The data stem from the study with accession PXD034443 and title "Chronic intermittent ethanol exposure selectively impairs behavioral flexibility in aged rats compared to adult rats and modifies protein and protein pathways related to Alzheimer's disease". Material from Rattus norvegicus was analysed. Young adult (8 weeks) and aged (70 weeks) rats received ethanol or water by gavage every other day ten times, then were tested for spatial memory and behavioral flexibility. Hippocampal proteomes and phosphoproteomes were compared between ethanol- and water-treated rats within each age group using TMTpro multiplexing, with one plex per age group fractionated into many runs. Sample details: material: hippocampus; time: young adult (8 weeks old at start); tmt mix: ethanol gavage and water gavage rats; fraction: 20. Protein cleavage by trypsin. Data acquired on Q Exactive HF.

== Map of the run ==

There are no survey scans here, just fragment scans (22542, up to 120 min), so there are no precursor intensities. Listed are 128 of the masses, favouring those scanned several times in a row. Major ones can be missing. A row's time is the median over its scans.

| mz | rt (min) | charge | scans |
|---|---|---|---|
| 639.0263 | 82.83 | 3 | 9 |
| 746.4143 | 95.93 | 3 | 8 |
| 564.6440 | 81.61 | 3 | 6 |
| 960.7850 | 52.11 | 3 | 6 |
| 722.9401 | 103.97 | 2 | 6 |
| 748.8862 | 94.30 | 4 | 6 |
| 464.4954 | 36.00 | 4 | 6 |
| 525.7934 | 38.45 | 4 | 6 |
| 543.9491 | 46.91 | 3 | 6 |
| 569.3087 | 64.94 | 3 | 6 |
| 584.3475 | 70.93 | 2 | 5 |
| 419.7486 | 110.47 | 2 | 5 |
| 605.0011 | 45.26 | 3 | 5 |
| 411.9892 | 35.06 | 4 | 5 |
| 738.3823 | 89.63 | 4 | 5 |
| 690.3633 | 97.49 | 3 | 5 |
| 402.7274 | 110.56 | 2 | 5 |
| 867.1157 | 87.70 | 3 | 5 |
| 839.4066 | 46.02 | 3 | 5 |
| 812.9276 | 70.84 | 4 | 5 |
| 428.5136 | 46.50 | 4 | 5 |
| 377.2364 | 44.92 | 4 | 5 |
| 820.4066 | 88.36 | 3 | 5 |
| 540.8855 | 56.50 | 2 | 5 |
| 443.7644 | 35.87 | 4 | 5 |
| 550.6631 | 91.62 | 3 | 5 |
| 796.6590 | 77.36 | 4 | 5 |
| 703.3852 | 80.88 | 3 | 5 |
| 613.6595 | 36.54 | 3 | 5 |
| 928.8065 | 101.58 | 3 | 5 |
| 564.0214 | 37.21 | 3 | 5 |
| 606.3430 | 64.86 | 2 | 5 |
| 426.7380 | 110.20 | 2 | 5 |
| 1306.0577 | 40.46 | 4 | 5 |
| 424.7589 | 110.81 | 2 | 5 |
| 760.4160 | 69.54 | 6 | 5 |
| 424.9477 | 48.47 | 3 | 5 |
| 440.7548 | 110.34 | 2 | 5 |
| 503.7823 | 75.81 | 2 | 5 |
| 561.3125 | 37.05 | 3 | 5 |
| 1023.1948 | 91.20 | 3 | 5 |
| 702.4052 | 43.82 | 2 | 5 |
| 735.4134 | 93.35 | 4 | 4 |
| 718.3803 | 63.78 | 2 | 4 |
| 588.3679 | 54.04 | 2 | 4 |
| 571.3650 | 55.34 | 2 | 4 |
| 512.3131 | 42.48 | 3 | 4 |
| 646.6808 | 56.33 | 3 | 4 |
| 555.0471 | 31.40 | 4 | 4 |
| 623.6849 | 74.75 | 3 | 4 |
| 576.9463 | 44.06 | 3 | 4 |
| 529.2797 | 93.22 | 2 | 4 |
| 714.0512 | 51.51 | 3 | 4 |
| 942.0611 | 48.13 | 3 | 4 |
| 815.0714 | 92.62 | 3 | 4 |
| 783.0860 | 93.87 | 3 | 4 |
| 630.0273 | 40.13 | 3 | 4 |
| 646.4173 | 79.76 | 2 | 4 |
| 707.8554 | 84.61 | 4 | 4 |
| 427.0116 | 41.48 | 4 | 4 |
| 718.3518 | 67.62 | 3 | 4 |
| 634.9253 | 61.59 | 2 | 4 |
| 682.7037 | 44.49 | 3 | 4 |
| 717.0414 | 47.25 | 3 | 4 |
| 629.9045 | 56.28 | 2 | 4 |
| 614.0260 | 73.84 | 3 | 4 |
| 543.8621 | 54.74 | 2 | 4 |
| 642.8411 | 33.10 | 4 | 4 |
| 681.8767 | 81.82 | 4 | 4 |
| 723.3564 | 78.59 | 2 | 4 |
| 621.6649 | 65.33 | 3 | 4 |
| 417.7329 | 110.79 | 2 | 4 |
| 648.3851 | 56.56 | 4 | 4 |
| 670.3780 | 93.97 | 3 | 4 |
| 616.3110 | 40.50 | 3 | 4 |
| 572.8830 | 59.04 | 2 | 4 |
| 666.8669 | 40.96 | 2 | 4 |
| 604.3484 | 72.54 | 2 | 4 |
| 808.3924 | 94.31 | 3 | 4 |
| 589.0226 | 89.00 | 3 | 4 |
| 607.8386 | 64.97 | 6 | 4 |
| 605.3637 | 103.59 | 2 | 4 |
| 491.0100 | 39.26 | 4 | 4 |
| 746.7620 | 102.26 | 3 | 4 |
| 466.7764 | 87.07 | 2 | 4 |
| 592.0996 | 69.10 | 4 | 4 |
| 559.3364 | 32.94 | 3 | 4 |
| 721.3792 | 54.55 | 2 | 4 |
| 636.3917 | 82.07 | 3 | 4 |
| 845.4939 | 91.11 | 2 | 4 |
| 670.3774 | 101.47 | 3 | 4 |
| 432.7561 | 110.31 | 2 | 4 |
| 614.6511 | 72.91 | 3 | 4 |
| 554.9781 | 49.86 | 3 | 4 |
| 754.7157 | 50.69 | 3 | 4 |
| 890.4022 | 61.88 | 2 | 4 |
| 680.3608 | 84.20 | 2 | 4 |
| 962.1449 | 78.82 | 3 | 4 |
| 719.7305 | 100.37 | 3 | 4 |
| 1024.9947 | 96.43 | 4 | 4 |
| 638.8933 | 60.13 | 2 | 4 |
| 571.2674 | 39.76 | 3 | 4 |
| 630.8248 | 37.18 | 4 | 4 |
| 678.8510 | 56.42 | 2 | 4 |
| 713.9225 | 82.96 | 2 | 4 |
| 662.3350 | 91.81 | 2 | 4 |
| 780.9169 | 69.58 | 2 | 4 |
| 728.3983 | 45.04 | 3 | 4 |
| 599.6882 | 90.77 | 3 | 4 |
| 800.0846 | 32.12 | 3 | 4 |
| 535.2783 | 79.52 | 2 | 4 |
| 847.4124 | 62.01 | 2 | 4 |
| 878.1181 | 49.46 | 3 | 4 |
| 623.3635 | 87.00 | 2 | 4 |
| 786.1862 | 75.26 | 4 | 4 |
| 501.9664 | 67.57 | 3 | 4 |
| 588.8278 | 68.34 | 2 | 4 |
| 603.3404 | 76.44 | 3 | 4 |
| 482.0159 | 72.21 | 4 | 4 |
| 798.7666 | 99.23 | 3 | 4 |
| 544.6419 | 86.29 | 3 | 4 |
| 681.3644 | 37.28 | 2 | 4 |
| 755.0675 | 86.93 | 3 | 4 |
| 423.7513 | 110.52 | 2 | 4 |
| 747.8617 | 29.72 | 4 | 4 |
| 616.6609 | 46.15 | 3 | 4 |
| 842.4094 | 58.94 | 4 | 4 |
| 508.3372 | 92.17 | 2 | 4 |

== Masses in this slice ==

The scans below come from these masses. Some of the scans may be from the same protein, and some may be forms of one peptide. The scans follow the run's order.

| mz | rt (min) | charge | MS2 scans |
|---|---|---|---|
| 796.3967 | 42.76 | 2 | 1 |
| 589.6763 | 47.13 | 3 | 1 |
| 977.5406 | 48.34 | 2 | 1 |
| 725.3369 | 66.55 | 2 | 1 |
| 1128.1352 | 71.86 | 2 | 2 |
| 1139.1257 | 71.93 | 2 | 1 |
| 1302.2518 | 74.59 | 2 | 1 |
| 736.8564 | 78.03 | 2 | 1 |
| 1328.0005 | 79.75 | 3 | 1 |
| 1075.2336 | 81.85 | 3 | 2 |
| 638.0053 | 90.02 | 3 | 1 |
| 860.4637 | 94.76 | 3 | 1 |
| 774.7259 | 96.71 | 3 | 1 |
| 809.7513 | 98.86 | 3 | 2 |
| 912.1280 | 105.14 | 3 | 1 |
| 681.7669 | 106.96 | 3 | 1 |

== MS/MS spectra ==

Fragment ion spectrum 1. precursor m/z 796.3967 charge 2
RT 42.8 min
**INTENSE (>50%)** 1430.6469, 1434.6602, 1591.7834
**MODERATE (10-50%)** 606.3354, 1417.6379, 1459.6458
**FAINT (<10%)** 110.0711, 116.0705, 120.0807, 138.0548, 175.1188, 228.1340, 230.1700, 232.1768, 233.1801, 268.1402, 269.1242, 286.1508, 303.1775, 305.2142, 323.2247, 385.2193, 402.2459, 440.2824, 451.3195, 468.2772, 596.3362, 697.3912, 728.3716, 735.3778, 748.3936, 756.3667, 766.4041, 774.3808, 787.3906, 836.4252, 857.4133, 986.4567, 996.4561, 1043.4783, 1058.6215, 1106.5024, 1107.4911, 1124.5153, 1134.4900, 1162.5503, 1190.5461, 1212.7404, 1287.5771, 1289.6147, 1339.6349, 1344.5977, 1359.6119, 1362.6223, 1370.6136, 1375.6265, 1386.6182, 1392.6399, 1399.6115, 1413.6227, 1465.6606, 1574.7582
Peak identities:
- imm F, 120.08
- y1+, 175.12
- y2-NH3+, 286.15
- y2+, 303.18
- tag ion, 305.21
- y3-NH3+, 385.22
- y3+, 402.25
- a1+, 440.28
- b1+, 468.28
- b2+, 596.34
- y5+, 606.34
- a3+, 728.37
- y6+, 735.38
- b3+, 756.37
- p-H2O++, 787.39
- y7+, 836.43
- b4+, 857.41
- b5+, 986.46
- y8+, 996.46
- b6+, 1043.48
- y9-H2O+, 1106.50
- y9-NH3+, 1107.49
- y9+, 1124.52
- a7+, 1162.55
- b7+, 1190.55
- b8+, 1289.61
- p+, 1591.78
Candidate peptides:
1. (tmtpro)-YQC(cam)TEGFVQR (prob. 0.99)
Source protein: Aggrecan core protein (Acan, P07897)

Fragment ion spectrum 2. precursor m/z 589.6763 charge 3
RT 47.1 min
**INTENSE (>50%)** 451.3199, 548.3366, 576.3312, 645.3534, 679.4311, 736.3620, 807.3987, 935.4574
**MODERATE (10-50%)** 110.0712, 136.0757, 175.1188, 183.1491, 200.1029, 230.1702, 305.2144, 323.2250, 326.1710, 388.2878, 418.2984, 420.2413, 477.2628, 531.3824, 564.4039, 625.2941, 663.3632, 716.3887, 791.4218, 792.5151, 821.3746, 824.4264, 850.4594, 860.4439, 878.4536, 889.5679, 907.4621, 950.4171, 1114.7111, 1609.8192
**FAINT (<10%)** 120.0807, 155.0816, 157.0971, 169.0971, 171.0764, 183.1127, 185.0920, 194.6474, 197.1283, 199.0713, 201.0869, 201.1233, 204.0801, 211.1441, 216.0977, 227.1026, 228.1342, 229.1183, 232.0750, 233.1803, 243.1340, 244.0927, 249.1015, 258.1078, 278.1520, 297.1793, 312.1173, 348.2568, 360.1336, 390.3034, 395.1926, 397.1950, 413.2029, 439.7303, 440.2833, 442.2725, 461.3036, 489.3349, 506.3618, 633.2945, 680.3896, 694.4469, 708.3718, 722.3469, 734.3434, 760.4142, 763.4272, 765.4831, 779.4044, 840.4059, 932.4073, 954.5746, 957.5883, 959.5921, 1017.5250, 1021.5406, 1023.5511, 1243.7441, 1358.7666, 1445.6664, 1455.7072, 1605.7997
Peak identities:
- tag ion, 305.21
- PLD internal, 326.17
- SPLD internal, 413.20
- b5++, 439.73
- y1+, 451.32
- b2+, 548.34
- y2+, 564.40
- b3-H2O+, 645.35
- b3+, 663.36
- y3+, 679.43
- a4+, 763.43
- b4+, 791.42
- y4+, 792.52
- a5+, 850.46
- b5-H2O+, 860.44
- b5+, 878.45
- y5+, 889.57
Candidate peptides:
1. K(tmtpro)DDQSPLDIK(tmtpro) (prob. 0.98)
Source protein: Microtubule-associated protein 2 (Map2, P15146)

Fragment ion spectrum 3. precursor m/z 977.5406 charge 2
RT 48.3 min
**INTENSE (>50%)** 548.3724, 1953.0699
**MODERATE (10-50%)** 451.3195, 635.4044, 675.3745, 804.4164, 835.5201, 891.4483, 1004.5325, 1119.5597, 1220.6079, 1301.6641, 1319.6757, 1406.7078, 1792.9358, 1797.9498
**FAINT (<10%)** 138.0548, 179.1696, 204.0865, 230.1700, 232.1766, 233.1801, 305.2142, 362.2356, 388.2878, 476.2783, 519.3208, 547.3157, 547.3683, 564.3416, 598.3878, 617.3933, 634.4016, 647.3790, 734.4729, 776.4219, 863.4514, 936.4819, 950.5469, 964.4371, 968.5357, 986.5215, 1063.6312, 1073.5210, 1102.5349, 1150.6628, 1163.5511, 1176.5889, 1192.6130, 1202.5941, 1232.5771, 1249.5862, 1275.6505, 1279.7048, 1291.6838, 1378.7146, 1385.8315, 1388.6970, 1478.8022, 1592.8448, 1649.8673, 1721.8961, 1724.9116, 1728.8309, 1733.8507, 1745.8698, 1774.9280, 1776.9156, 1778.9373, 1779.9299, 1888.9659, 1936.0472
Peak identities:
- tag ion, 305.21
- b1+, 362.24
- y1+, 451.32
- b2+, 476.28
- a3+, 519.32
- b3+, 547.32
- y2+, 548.37
- y3-H2O+, 617.39
- y3+, 635.40
- a4+, 647.38
- b4+, 675.37
- y4+, 734.47
- a5+, 776.42
- b5+, 804.42
- y5+, 835.52
- a6+, 863.45
- b6+, 891.45
- y6+, 950.55
- p-H2O++, 968.54
- b7-H2O+, 986.52
- b7+, 1004.53
- y7+, 1063.63
- b8-NH3+, 1102.53
- b8+, 1119.56
- y8+, 1150.66
- a9+, 1192.61
- b9-H2O+, 1202.59
- b9+, 1220.61
- y9+, 1279.70
- a10+, 1291.68
- b10-H2O+, 1301.66
- b10+, 1319.68
- a11+, 1378.71
- b11-H2O+, 1388.70
- b11+, 1406.71
- y11+, 1478.80
- y12+, 1592.84
Candidate peptides:
1. (tmtpro)-GNAQESLDTVSPK(tmtpro) (prob. 0.99)
Source protein: Microtubule-associated protein 2 (Map2, P15146)

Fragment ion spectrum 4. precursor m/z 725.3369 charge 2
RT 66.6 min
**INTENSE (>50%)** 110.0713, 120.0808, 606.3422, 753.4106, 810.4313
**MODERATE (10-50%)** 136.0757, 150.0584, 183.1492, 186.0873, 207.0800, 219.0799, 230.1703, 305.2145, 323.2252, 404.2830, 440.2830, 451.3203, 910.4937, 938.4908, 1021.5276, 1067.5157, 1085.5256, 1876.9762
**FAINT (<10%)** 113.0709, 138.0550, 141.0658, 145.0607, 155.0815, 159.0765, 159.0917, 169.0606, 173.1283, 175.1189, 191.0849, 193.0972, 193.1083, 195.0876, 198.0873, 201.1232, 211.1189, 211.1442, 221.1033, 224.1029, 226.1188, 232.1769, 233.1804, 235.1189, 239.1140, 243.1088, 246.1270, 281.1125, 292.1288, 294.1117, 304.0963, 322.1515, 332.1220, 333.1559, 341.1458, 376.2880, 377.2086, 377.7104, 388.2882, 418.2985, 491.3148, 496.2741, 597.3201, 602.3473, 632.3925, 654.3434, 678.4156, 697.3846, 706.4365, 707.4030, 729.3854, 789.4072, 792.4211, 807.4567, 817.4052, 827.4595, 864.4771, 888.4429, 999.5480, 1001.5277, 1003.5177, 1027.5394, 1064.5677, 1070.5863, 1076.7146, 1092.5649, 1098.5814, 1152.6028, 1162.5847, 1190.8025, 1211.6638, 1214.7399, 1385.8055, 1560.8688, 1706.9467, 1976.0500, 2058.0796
Peak identities:
- imm F, 120.08
- y1+, 150.06
- y2+, 207.08
- y3+, 294.11
- tag ion, 305.21
- FGQ internal, 333.16
- a1+, 376.29
- b1+, 404.28
- b2+, 491.31
- b3+, 606.34
- b4+, 753.41
- b5-H2O+, 792.42
- b5+, 810.43
- a6+, 910.49
- b6+, 938.49
- b7-CH4SO+, 1021.53
- b7-H2O+, 1067.52
- b7+, 1085.53
- b8-CH4SO+, 1092.56
Candidate peptides:
1. (tmtpro)-VSDFGQM(ox)ASGM (prob. 0.99)
Source protein: Microtubule-associated protein 2 (Map2, P15146)

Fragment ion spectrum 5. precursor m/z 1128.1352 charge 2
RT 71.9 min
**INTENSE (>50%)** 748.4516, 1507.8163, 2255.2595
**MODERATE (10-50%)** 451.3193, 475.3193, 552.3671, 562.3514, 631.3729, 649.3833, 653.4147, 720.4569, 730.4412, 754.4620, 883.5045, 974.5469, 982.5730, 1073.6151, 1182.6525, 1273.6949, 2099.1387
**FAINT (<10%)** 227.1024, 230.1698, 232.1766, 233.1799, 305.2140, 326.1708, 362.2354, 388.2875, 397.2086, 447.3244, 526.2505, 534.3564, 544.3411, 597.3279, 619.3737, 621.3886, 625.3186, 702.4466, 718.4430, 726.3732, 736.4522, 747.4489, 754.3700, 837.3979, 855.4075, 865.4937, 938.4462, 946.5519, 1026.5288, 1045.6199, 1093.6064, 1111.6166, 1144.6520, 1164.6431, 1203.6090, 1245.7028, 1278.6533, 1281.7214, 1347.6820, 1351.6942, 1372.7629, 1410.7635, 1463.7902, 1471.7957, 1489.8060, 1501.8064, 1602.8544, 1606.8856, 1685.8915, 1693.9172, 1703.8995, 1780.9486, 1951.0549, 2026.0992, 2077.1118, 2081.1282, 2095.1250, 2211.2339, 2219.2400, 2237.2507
Peak identities:
- PE internal, 227.10
- tag ion, 305.21
- VPE internal, 326.17
- b1+, 362.24
- PEVA internal, 397.21
- a2+, 447.32
- y1+, 451.32
- b2+, 475.32
- PEVAE internal, 526.25
- a3+, 534.36
- b3-H2O+, 544.34
- y2+, 552.37
- b3+, 562.35
- a4+, 621.39
- PEVAEV internal, 625.32
- b4-H2O+, 631.37
- b4+, 649.38
- y3+, 653.41
- a5+, 720.46
- b5-H2O+, 730.44
- y4-H2O+, 736.45
- b5+, 748.45
- y4+, 754.46
- y5-H2O+, 865.49
- y5+, 883.50
- a7+, 946.55
- b7+, 974.55
- y6+, 982.57
- a8+, 1045.62
- b8+, 1073.62
- y7-H2O+, 1093.61
- y7+, 1111.62
- b9+, 1144.65
- y8-H2O+, 1164.64
- y8+, 1182.65
- a10+, 1245.70
- b10+, 1273.69
- y9+, 1281.72
- b11+, 1372.76
- y10+, 1410.76
- y11-H2O+, 1489.81
- b12+, 1501.81
- y11+, 1507.82
- b13+, 1602.85
- y12+, 1606.89
- b14-H2O+, 1685.89
- y13+, 1693.92
- b14+, 1703.90
- y14+, 1780.95
- p+, 2255.26
Candidate peptides:
1. (tmtpro)-GLSSVPEVAEVETTTK(tmtpro) (prob. 0.99)
Source protein: Microtubule-associated protein 2 (Map2, P15146)

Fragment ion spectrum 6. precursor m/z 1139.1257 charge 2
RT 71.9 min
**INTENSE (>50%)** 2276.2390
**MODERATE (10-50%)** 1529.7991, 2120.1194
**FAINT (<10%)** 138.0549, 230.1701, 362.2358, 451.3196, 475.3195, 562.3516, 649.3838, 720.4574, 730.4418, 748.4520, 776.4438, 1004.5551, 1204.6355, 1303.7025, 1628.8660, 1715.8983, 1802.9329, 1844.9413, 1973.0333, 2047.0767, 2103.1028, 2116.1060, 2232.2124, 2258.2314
Compared with scan 5, this peptide measures about 21.98 Da heavier. Shared peaks include that scan's b1+, b2+, b3+, b4+, b5+ and y1+. Shifted by that mass: scan 5's y6+ to 1004.56, y8+ to 1204.64, y9+ to 1303.70, y11+ to 1529.80, y12+ to 1628.87.
Peak identities:
- b1+, 362.24
- y1+, 451.32
- b2+, 475.32
- b3+, 562.35
- b4+, 649.38
- a5+, 720.46
- b5-H2O+, 730.44
- b5+, 748.45
- y6+, 1004.56
- y8+, 1204.64
- y9+, 1303.70
- y11+, 1529.80
- y12+, 1628.87
- y13+, 1715.90
- y14+, 1802.93
Candidate peptides:
1. (tmtpro)-GLSSVPEVAEVETTTK(tmtpro), carrying a sodium ion in place of a proton (+21.982 Da) at an undetermined site (prob. 0.90)
Source protein: Microtubule-associated protein 2 (Map2, P15146)

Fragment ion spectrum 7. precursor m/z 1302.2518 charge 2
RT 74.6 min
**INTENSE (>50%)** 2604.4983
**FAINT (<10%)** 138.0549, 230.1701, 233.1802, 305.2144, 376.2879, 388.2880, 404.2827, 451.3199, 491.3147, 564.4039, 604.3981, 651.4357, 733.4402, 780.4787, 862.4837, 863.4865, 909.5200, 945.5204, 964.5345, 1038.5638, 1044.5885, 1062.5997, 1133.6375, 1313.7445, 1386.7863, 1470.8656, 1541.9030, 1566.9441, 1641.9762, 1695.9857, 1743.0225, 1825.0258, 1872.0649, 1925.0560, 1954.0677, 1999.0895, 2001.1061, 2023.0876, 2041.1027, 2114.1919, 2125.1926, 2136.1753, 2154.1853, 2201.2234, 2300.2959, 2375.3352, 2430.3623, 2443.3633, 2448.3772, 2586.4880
Peak identities:
- tag ion, 305.21
- a1+, 376.29
- b1+, 404.28
- y1+, 451.32
- b2+, 491.31
- y2+, 564.40
- b3+, 604.40
- y3+, 651.44
- b4+, 733.44
- y4+, 780.48
- b5+, 862.48
- y5+, 909.52
- b6-H2O+, 945.52
- y6+, 1038.56
- b7-H2O+, 1044.59
- b7+, 1062.60
- b8+, 1133.64
- y7+, 1470.87
- y8+, 1541.90
- b13-NH3+, 2023.09
Candidate peptides:
1. (tmtpro)-VSIEETVAK(tmtpro)EEESLK(tmtpro) (prob. 0.99)
Source protein: Microtubule-associated protein 2 (Map2, P15146)

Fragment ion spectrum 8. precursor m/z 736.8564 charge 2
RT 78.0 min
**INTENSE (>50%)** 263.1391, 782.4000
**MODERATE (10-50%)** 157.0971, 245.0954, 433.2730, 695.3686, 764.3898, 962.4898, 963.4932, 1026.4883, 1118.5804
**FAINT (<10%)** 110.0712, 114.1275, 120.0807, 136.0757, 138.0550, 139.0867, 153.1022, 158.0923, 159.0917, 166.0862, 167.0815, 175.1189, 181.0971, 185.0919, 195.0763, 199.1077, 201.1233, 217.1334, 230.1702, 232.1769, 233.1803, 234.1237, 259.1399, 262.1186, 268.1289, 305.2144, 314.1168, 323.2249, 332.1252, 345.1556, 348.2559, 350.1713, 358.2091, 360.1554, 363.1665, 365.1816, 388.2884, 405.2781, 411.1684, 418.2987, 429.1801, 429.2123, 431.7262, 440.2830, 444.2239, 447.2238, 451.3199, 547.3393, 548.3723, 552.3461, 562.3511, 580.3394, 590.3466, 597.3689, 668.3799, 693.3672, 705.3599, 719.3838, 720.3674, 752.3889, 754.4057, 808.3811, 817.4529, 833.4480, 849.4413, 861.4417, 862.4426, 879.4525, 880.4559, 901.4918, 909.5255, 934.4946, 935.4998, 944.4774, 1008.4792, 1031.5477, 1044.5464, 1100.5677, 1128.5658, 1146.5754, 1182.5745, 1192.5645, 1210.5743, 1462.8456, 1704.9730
Peak identities:
- imm F, 120.08
- SP-CO internal, 157.10
- y1+, 166.09
- SP-H2O internal, 167.08
- SP internal, 185.09
- PM(ox) internal, 245.10
- y2+, 263.14
- tag ion, 305.21
- SPM(ox)-H2O internal, 314.12
- SPM(ox) internal, 332.13
- y3+, 350.17
- a1+, 405.28
- SPM(ox)P internal, 429.18
- y4-H2O+, 429.21
- b1+, 433.27
- y4+, 447.22
- a2+, 552.35
- b2+, 580.34
- b3+, 695.37
- a4+, 754.41
- b4-H2O+, 764.39
- b4+, 782.40
- b5-H2O+, 861.44
- b5-H2O+ 13C, 862.44
- b5+, 879.45
- b5+ 13C, 880.46
- b6-CH4SO+, 962.49
- b6-CH4SO+ 13C, 963.49
- b6-H2O+, 1008.48
- b6+, 1026.49
- b8-CH4SO+, 1146.58
- a8+, 1182.57
- b8-H2O+, 1192.56
- b8+, 1210.57
Candidate peptides:
1. (tmtpro)-QFDSPM(ox)PSPF (prob. 0.99)
Source protein: Microtubule-associated protein 2 (Map2, P15146)

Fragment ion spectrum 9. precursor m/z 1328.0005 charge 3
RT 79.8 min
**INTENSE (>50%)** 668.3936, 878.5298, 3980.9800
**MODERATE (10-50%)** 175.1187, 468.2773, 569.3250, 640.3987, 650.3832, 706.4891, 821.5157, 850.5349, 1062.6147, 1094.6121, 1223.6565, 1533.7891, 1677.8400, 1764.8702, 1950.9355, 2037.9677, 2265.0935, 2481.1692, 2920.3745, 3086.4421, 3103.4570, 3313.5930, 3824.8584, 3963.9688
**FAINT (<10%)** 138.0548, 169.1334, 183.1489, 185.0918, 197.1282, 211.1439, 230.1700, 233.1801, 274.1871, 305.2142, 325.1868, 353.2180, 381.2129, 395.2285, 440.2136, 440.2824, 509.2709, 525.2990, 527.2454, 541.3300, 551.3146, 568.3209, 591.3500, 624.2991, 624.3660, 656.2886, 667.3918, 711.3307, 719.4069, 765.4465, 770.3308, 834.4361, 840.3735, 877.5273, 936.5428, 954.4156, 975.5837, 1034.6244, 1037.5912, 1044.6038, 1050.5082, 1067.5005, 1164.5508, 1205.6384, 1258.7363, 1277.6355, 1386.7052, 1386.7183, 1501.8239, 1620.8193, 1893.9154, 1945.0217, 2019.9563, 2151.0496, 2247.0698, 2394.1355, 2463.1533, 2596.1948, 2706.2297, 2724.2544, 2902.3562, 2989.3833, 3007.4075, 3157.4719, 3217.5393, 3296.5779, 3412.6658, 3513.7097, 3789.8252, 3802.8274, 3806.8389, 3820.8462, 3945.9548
Peak identities:
- VP-CO internal, 169.13
- y1+, 175.12
- PL-CO internal, 183.15
- PS internal, 185.09
- VP internal, 197.13
- PL internal, 211.14
- y2+, 274.19
- tag ion, 305.21
- PVQ internal, 325.19
- PSPV internal, 381.21
- PLPS internal, 395.23
- PVQD internal, 440.21
- a1+, 440.28
- b1+, 468.28
- PSPVQ internal, 509.27
- PVQDS internal, 527.25
- a2+, 541.33
- b2-H2O+, 551.31
- b2+, 569.33
- PLPSPV internal, 591.35
- PSPVQD internal, 624.30
- a3+, 640.40
- b3-H2O+, 650.38
- PVQDSE internal, 656.29
- b3+, 668.39
- y3+, 706.49
- b4+, 765.45
- y4+, 821.52
- a5+, 850.53
- b5+, 878.53
- y5+, 936.54
- b6+, 975.58
- a7+, 1034.62
- y6+, 1037.59
- b7-H2O+, 1044.60
- b7+, 1062.61
- y7+, 1094.61
- y8-H2O+, 1205.64
- y8+, 1223.66
- b9+, 1258.74
- y9+, 1386.72
- b11+, 1501.82
- y10+, 1533.79
- y11+, 1620.82
- y12+, 1677.84
- y13+, 1764.87
- y14+, 1893.92
- b15+, 1945.02
- y15+, 1950.94
- y16-H2O+, 2019.96
- y16+, 2037.97
- y17+, 2151.05
- y18-H2O+, 2247.07
- y18+, 2265.09
- y19+, 2394.14
- y20-H2O+, 2463.15
- y20+, 2481.17
- y21+, 2596.19
- y22-H2O+, 2706.23
- y22+, 2724.25
- y24-H2O+, 2902.36
- y24+, 2920.37
- y25-H2O+, 2989.38
- y25+, 3007.41
- y26-H2O+, 3086.44
- y27+, 3217.54
- y28-H2O+, 3296.58
Candidate peptides:
1. (tmtpro)-YTVPLPSPVQDSENLSGESGSFYEGTDDK(tmtpro)VR (prob. 0.99)
Source protein: Microtubule-associated protein 2 (Map2, P15146)

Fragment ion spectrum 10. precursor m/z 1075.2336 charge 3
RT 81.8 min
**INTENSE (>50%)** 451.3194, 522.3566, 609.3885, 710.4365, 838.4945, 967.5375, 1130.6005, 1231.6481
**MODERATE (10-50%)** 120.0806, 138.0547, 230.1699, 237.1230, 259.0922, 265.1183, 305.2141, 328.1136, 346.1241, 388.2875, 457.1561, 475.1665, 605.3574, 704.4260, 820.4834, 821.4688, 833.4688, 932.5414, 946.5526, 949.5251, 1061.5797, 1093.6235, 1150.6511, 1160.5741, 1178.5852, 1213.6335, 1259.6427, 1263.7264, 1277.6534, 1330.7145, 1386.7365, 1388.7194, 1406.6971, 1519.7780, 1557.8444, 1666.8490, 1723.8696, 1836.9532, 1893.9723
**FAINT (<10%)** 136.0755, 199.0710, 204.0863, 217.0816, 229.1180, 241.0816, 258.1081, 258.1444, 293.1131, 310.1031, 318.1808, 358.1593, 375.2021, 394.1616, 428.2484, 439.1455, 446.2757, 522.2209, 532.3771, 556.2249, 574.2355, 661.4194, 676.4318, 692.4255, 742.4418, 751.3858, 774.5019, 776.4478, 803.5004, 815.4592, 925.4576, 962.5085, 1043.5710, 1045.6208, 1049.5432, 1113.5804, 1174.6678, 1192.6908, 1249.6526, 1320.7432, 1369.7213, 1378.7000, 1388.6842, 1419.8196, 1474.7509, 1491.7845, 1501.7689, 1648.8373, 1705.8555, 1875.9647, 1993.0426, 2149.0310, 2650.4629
Peak identities:
- imm F, 120.08
- imm Y, 136.08
- b2-H2O+, 199.07
- b2+, 217.08
- EV internal, 229.12
- TY-CO internal, 237.12
- EE-H2O internal, 241.08
- EQ internal, 258.11
- GVT internal, 258.14
- EE internal, 259.09
- TY internal, 265.12
- YE internal, 293.11
- tag ion, 305.21
- LFG internal, 318.18
- b3-H2O+, 328.11
- b3+, 346.12
- EEV internal, 358.16
- FGLG internal, 375.20
- TYE internal, 394.16
- y1+, 451.32
- b4-H2O+, 457.16
- b4+, 475.17
- TYEQ internal, 522.22
- y2+, 522.36
- K(tmtpro)V internal, 532.38
- b5-H2O+, 556.22
- b5+, 574.24
- GDK(tmtpro) internal, 605.36
- y3+, 609.39
- K(tmtpro)VE internal, 661.42
- y4-H2O+, 692.43
- VGDK(tmtpro) internal, 704.43
- y4+, 710.44
- b11-H2O++, 751.39
- K(tmtpro)VEL internal, 774.50
- DK(tmtpro)VE internal, 776.45
- y5-H2O+, 820.48
- y5-NH3+, 821.47
- y5+, 838.49
- y6-H2O+, 949.53
- y6+, 967.54
- y7-NH3+, 1113.58
- y7+, 1130.60
- b8-H2O+, 1160.57
- b8+, 1178.59
- y8-H2O+, 1213.63
- y8+, 1231.65
- a9+, 1249.65
- b9-H2O+, 1259.64
- b9+, 1277.65
- y9+, 1330.71
- y10-H2O+, 1369.72
- a10+, 1378.70
- b10-H2O+, 1388.68
- b10+, 1406.70
- a11+, 1491.78
- b11-H2O+, 1501.77
- b11+, 1519.78
- y12+, 1557.84
- b12-H2O+, 1648.84
- b12+, 1666.85
- b13-H2O+, 1705.86
- b13+, 1723.87
- b14+, 1836.95
- b15-H2O+, 1875.96
- b15+, 1893.97
- b16+, 1993.04
- y19+, 2650.46
Candidate peptides:
1. ESEEVGDK(tmtpro)VELFGLGVTYEQTSAK(tmtpro) (prob. 0.99)
Source protein: Microtubule-associated protein 2 (Map2, P15146)

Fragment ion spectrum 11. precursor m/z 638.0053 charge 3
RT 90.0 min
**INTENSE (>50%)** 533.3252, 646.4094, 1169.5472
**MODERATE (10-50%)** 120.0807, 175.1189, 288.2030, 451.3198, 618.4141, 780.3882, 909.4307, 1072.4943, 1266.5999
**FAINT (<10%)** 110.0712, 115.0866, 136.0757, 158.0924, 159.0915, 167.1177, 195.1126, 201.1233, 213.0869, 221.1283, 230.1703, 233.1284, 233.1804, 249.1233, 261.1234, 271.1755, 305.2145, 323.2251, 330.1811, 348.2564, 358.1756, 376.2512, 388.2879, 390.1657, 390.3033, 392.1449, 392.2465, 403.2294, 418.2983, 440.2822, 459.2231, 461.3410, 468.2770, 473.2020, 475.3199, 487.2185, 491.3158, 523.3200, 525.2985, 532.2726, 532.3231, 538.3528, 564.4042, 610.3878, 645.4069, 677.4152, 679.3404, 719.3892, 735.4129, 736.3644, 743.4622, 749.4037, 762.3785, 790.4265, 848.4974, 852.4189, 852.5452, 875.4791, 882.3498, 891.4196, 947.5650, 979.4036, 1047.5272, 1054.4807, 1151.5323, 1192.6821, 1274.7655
Peak identities:
- imm F, 120.08
- imm Y, 136.08
- y1-NH3+, 158.09
- PP-CO internal, 167.12
- y1+, 175.12
- PP internal, 195.11
- TF-CO internal, 221.13
- PY-CO internal, 233.13
- TF internal, 249.12
- PY internal, 261.12
- y2-NH3+, 271.18
- y2+, 288.20
- tag ion, 305.21
- PPY internal, 358.18
- PYE internal, 390.17
- a1+, 390.30
- FED internal, 392.14
- y3+, 403.23
- b1+, 418.30
- PPYE internal, 487.22
- y4+, 532.27
- b2+, 533.33
- a3+, 618.41
- b3+, 646.41
- y5+, 679.34
- b4+, 743.46
- y6-H2O+, 762.38
- y6+, 780.39
- y7-H2O+, 891.42
- y7+, 909.43
- y8-H2O+, 1054.48
- y8+, 1072.49
- y9-H2O+, 1151.53
- y9+, 1169.55
- y10+, 1266.60
Candidate peptides:
1. (tmtpro)-LDLPPYETFEDLR (prob. 0.99)
Source protein: HECT-type E3 ubiquitin transferase (Nedd4l, A0A0G2JUY1)

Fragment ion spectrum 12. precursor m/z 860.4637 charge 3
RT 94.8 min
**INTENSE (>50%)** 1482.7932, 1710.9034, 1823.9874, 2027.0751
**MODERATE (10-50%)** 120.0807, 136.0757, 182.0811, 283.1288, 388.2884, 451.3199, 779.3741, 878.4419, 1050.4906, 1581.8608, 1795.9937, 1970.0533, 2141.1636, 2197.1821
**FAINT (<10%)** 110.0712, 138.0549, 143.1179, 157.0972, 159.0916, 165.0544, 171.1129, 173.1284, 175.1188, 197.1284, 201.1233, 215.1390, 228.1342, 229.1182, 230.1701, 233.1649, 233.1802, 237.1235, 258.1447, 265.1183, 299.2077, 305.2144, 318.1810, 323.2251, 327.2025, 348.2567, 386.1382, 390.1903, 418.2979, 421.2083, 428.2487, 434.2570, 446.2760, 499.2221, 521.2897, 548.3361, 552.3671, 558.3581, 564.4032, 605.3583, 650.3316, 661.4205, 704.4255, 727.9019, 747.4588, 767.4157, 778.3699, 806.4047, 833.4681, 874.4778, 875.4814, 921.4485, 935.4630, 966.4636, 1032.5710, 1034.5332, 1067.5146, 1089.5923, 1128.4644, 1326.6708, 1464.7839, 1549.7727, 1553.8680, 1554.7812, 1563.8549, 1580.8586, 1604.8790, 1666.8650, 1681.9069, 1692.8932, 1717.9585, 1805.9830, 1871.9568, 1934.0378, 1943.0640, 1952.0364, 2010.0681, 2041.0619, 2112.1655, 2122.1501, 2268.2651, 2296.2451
Peak identities:
- imm F, 120.08
- imm Y, 136.08
- GL-CO internal, 143.12
- VG internal, 157.10
- GL internal, 171.11
- VT-CO internal, 173.13
- y1+, 182.08
- VT internal, 201.12
- GLG internal, 228.13
- EV internal, 229.12
- GVT internal, 258.14
- y2-H2O+, 265.12
- y2+, 283.13
- tag ion, 305.21
- LFG internal, 318.18
- GLGV internal, 327.20
- y4-H2O+, 421.21
- b1+, 434.26
- b2+, 521.29
- DK(tmtpro) internal, 548.34
- GDK(tmtpro) internal, 605.36
- b3+, 650.33
- K(tmtpro)VE internal, 661.42
- VGDK(tmtpro) internal, 704.43
- b4+, 779.37
- b5+, 878.44
- b6+, 935.46
- b7+, 1050.49
- b8-H2O+, 1464.78
- b8+, 1482.79
- a9+, 1553.87
- b9-H2O+, 1563.85
- b9+, 1581.86
- b10-H2O+, 1692.89
- b10+, 1710.90
- a11+, 1795.99
- b11-H2O+, 1805.98
- b11+, 1823.99
- b13-H2O+, 2010.07
- b14+, 2141.16
Candidate peptides:
1. (tmtpro)-ESEEVGDK(tmtpro)VELFGLGVTY (prob. 0.99)
Source protein: Microtubule-associated protein 2 (Map2, P15146)

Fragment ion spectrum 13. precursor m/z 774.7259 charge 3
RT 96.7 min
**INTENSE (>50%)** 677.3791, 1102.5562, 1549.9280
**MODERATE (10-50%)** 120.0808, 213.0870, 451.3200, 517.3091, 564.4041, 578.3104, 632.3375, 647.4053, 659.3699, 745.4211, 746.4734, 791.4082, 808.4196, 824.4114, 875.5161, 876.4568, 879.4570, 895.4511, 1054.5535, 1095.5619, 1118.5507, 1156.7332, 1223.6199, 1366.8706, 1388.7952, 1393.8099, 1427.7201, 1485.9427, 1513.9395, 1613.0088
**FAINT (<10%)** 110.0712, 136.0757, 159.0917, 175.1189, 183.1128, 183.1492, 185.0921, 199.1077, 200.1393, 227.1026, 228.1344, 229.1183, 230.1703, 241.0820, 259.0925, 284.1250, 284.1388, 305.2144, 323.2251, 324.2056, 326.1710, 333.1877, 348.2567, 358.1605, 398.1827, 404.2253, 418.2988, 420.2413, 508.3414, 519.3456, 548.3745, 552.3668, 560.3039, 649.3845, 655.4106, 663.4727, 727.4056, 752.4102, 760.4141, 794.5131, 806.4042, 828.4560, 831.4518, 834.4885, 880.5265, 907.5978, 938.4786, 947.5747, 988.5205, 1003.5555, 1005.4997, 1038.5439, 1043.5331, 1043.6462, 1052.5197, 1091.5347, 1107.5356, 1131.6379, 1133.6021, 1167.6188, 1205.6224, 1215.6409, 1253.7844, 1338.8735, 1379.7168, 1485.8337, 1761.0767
Peak identities:
- y1+, 175.12
- APD internal, 284.13
- tag ion, 305.21
- PDL internal, 326.17
- y3+, 333.19
- y4+, 404.23
- b1+, 420.24
- y5+, 517.31
- b3-H2O+, 560.30
- b3+, 578.31
- y6+, 632.34
- a4+, 649.38
- b4-H2O+, 659.37
- b4+, 677.38
- y7-H2O+, 727.41
- y7+, 745.42
- b5-CH4SO+, 760.41
- b5-H2O+, 806.40
- b5+, 824.41
- b6-CH4SO+, 831.45
- y8+, 876.46
- b6+, 895.45
- y9+, 1005.50
- b8-CH4SO+, 1043.53
- y10+, 1102.56
- b8+, 1107.54
- y11+, 1215.64
- y13+, 1427.72
Candidate peptides:
1. (tmtpro)-N(deam)GTVM(ox)APDLPEMLDLAGTR (prob. 0.95)
Source protein: Microtubule-associated protein 2 (Map2, P15146)

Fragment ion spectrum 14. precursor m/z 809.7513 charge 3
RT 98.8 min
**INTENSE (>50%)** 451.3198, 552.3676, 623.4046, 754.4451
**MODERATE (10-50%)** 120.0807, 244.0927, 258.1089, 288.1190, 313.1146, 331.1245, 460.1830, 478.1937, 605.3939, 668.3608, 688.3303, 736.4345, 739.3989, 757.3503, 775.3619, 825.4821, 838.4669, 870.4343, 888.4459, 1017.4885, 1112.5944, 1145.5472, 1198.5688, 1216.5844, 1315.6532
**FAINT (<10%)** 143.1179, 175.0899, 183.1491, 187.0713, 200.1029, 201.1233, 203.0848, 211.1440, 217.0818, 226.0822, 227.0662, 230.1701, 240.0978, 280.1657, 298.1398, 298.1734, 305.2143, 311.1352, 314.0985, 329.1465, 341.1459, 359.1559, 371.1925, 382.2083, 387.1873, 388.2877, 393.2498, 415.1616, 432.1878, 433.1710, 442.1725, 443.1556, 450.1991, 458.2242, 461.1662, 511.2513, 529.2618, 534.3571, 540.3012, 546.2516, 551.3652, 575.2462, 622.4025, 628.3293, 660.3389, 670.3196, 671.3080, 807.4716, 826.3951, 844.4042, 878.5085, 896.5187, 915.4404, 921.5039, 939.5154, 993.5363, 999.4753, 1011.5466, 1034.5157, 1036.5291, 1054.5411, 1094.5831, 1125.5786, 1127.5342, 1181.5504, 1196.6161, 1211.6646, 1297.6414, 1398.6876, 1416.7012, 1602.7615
Peak identities:
- imm F, 120.08
- AM-CO internal, 175.09
- PI-CO internal, 183.15
- DA internal, 187.07
- QA internal, 200.10
- IS internal, 201.12
- AM internal, 203.08
- PI internal, 211.14
- TD internal, 217.08
- b2-H2O+, 226.08
- b2-NH3+, 227.07
- EQ-H2O internal, 240.10
- b2+, 244.09
- EQ internal, 258.11
- PIS-H2O internal, 280.17
- TDA internal, 288.12
- PIS internal, 298.17
- tag ion, 305.21
- EQA-H2O internal, 311.14
- b3-H2O+, 313.11
- b3-NH3+, 314.10
- EQA internal, 329.15
- b3+, 331.12
- TDAA internal, 359.16
- LEQ internal, 371.19
- AVTD internal, 387.19
- a4+, 450.20
- y1+, 451.32
- SLEQ internal, 458.22
- b4-H2O+, 460.18
- b4-NH3+, 461.17
- b4+, 478.19
- y2-H2O+, 534.36
- PISLE internal, 540.30
- y2+, 552.37
- b5+, 575.25
- y3-H2O+, 605.39
- y3+, 623.40
- a6+, 660.34
- PISLEQ internal, 668.36
- b6-H2O+, 670.32
- b6-NH3+, 671.31
- b6+, 688.33
- y4-H2O+, 736.43
- y4+, 754.45
- b7-H2O+, 757.35
- b7+, 775.36
- y5-H2O+, 807.47
- y5+, 825.48
- b8-H2O+, 870.43
- y6-H2O+, 878.51
- b8+, 888.45
- y6+, 896.52
- y7-H2O+, 993.54
- b9-H2O+, 999.48
- y7+, 1011.55
- b9+, 1017.49
- y8-H2O+, 1094.58
- y8+, 1112.59
- b10-H2O+, 1127.53
- b10+, 1145.55
- b11-H2O+, 1198.57
- y9+, 1211.66
- b11+, 1216.58
- b12-H2O+, 1297.64
- b12+, 1315.65
- b13-H2O+, 1398.69
- b13+, 1416.70
- b15+, 1602.76
Candidate peptides:
1. QDSFPISLEQAVTDAAMATK(tmtpro) (prob. 0.99)
Source protein: Microtubule-associated protein 2 (Map2, P15146)

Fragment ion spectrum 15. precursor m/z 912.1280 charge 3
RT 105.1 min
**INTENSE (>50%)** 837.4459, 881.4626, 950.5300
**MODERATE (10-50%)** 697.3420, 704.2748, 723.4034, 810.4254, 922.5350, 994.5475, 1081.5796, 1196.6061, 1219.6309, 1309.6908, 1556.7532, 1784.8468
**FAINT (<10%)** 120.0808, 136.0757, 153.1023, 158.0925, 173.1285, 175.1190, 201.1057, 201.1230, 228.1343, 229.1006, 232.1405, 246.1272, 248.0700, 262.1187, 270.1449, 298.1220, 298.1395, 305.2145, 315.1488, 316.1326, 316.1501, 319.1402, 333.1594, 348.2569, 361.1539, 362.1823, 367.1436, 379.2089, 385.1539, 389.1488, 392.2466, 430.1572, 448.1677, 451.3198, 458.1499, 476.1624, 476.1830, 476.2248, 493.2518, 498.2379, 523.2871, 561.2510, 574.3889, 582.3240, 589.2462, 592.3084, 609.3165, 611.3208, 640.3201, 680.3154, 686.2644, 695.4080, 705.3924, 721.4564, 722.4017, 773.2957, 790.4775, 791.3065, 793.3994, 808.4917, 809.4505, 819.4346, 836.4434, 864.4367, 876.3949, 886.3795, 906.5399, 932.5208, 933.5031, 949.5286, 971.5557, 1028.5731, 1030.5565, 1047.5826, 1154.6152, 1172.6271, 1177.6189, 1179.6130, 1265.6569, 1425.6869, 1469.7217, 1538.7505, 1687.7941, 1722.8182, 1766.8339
Peak identities:
- imm F, 120.08
- y1-NH3+, 158.09
- SI-CO internal, 173.13
- y1+, 175.12
- PM-CO internal, 201.11
- SI internal, 201.12
- IN internal, 228.13
- PM internal, 229.10
- y2+, 232.14
- SC(cam) internal, 248.07
- FN internal, 262.12
- PMS-H2O internal, 298.12
- LDS-H2O internal, 298.14
- tag ion, 305.21
- PMS internal, 316.13
- LDS internal, 316.15
- GFN internal, 319.14
- SC(cam)L internal, 361.15
- y3-NH3+, 362.18
- y3+, 379.21
- C(cam)LD internal, 389.15
- b1+, 392.25
- PMSC(cam) internal, 476.16
- SC(cam)LD internal, 476.18
- y4-NH3+, 476.22
- y4+, 493.25
- b2+, 523.29
- a3+, 582.32
- PMSC(cam)L internal, 589.25
- b3-H2O+, 592.31
- y5+, 640.32
- y6-NH3+, 680.32
- a4+, 695.41
- y6+, 697.34
- PMSC(cam)LD internal, 704.27
- b4-H2O+, 705.39
- b4+, 723.40
- y7-NH3+, 793.40
- a5+, 809.45
- y7+, 810.43
- b5-H2O+, 819.43
- b5+, 837.45
- y8-NH3+, 864.44
- y8+, 881.46
- a6+, 922.54
- b6-H2O+, 932.52
- b6-NH3+, 933.50
- b6+, 950.53
- y9+, 994.55
- b7-NH3+, 1030.56
- b7+, 1047.58
- y10+, 1081.58
- y11+, 1196.61
- b9+, 1265.66
- y12+, 1309.69
- b10+, 1425.69
- y13+, 1469.72
- y14+, 1556.75
- y15+, 1687.79
- b13-H2O+, 1722.82
- y16-H2O+, 1766.83
- y16+, 1784.85
Candidate peptides:
1. (tmtpro)-SMSINLPMSC(cam)LDSIALGFNFGR (prob. 0.99)
Source protein: Microtubule-associated protein 2 (Map2, P15146)

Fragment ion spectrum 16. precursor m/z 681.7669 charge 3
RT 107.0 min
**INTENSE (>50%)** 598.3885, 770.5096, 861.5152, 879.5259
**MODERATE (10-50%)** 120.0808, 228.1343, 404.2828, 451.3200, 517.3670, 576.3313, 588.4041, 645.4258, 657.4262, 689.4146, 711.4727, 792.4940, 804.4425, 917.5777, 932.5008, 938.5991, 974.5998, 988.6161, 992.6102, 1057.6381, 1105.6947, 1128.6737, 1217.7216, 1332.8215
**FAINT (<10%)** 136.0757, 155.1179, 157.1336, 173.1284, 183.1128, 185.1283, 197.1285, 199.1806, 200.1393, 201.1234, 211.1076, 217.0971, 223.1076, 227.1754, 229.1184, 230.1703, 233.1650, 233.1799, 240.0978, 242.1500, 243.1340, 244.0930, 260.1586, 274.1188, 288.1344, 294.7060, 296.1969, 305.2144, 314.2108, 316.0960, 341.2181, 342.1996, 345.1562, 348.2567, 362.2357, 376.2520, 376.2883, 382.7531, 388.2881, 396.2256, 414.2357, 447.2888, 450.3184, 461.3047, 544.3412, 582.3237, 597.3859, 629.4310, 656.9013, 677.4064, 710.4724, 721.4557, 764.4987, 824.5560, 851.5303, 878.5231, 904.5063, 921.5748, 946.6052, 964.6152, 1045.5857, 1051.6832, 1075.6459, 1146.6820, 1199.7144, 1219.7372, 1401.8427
Peak identities:
- imm F, 120.08
- IA-CO internal, 157.13
- SL-CO internal, 173.13
- SL-H2O internal, 183.11
- IA internal, 185.13
- LL-CO internal, 199.18
- LN-CO internal, 200.14
- SL internal, 201.12
- LL internal, 227.18
- LN internal, 228.13
- IAG internal, 242.15
- tag ion, 305.21
- LLN internal, 341.22
- a1+, 376.29
- b1+, 404.28
- y1+, 451.32
- b2+, 517.37
- b3+, 588.40
- y2+, 598.39
- b4+, 645.43
- y3+, 711.47
- a5+, 764.50
- b5+, 792.49
- y4+, 824.56
- a6+, 851.53
- b6-H2O+, 861.52
- b6+, 879.53
- y5-NH3+, 921.57
- y5+, 938.60
- a7+, 964.62
- b7-H2O+, 974.60
- b7+, 992.61
- y6+, 1051.68
- b8+, 1105.69
- b9+, 1219.74
- b10+, 1332.82
Candidate peptides:
1. (tmtpro)-VIAGFSLLNLLFK(tmtpro) (prob. 0.99)
Source protein: Vesicle amine transport 1-like (Vat1l, M0R3N4)

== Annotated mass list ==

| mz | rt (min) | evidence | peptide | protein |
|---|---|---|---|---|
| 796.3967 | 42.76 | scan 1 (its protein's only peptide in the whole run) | (tmtpro)-YQC(cam)TEGFVQR | Acan (rests on one peptide) |
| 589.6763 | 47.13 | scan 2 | K(tmtpro)DDQSPLDIK(tmtpro) | Map2 |
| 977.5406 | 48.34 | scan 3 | (tmtpro)-GNAQESLDTVSPK(tmtpro) | Map2 |
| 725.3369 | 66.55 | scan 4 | (tmtpro)-VSDFGQM(ox)ASGM | Map2 |
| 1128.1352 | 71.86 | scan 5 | (tmtpro)-GLSSVPEVAEVETTTK(tmtpro) | Map2 |
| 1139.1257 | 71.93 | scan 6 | (tmtpro)-GLSSVPEVAEVETTTK(tmtpro), carrying a sodium ion in place of a proton (+21.982 Da) at an undetermined site | Map2 |
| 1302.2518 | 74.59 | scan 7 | (tmtpro)-VSIEETVAK(tmtpro)EEESLK(tmtpro) | Map2 |
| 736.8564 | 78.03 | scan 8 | (tmtpro)-QFDSPM(ox)PSPF | Map2 |
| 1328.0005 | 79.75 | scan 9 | (tmtpro)-YTVPLPSPVQDSENLSGESGSFYEGTDDK(tmtpro)VR | Map2 |
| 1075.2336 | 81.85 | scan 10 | ESEEVGDK(tmtpro)VELFGLGVTYEQTSAK(tmtpro) | Map2 |
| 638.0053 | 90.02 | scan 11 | (tmtpro)-LDLPPYETFEDLR | Nedd4l |
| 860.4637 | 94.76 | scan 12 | (tmtpro)-ESEEVGDK(tmtpro)VELFGLGVTY | Map2 |
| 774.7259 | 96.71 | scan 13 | (tmtpro)-N(deam)GTVM(ox)APDLPEMLDLAGTR | Map2 |
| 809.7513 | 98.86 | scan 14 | QDSFPISLEQAVTDAAMATK(tmtpro) | Map2 |
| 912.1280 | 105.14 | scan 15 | (tmtpro)-SMSINLPMSC(cam)LDSIALGFNFGR | Map2 |
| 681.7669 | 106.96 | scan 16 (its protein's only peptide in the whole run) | (tmtpro)-VIAGFSLLNLLFK(tmtpro) | Vat1l (rests on one peptide) |

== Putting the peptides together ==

- Scans 2, 3, 4, 5, 6, 7, 8, 9, 10, 12, 13, 14 and 15: 12 peptides of Microtubule-associated protein 2 (Map2, P15146). These scans cover residues 308-317, 448-462, 496-515, 600-612, 702-723, 802-820, 878-908, 982-1005, 1021-1036 and 1047-1067 of its 1861 residues.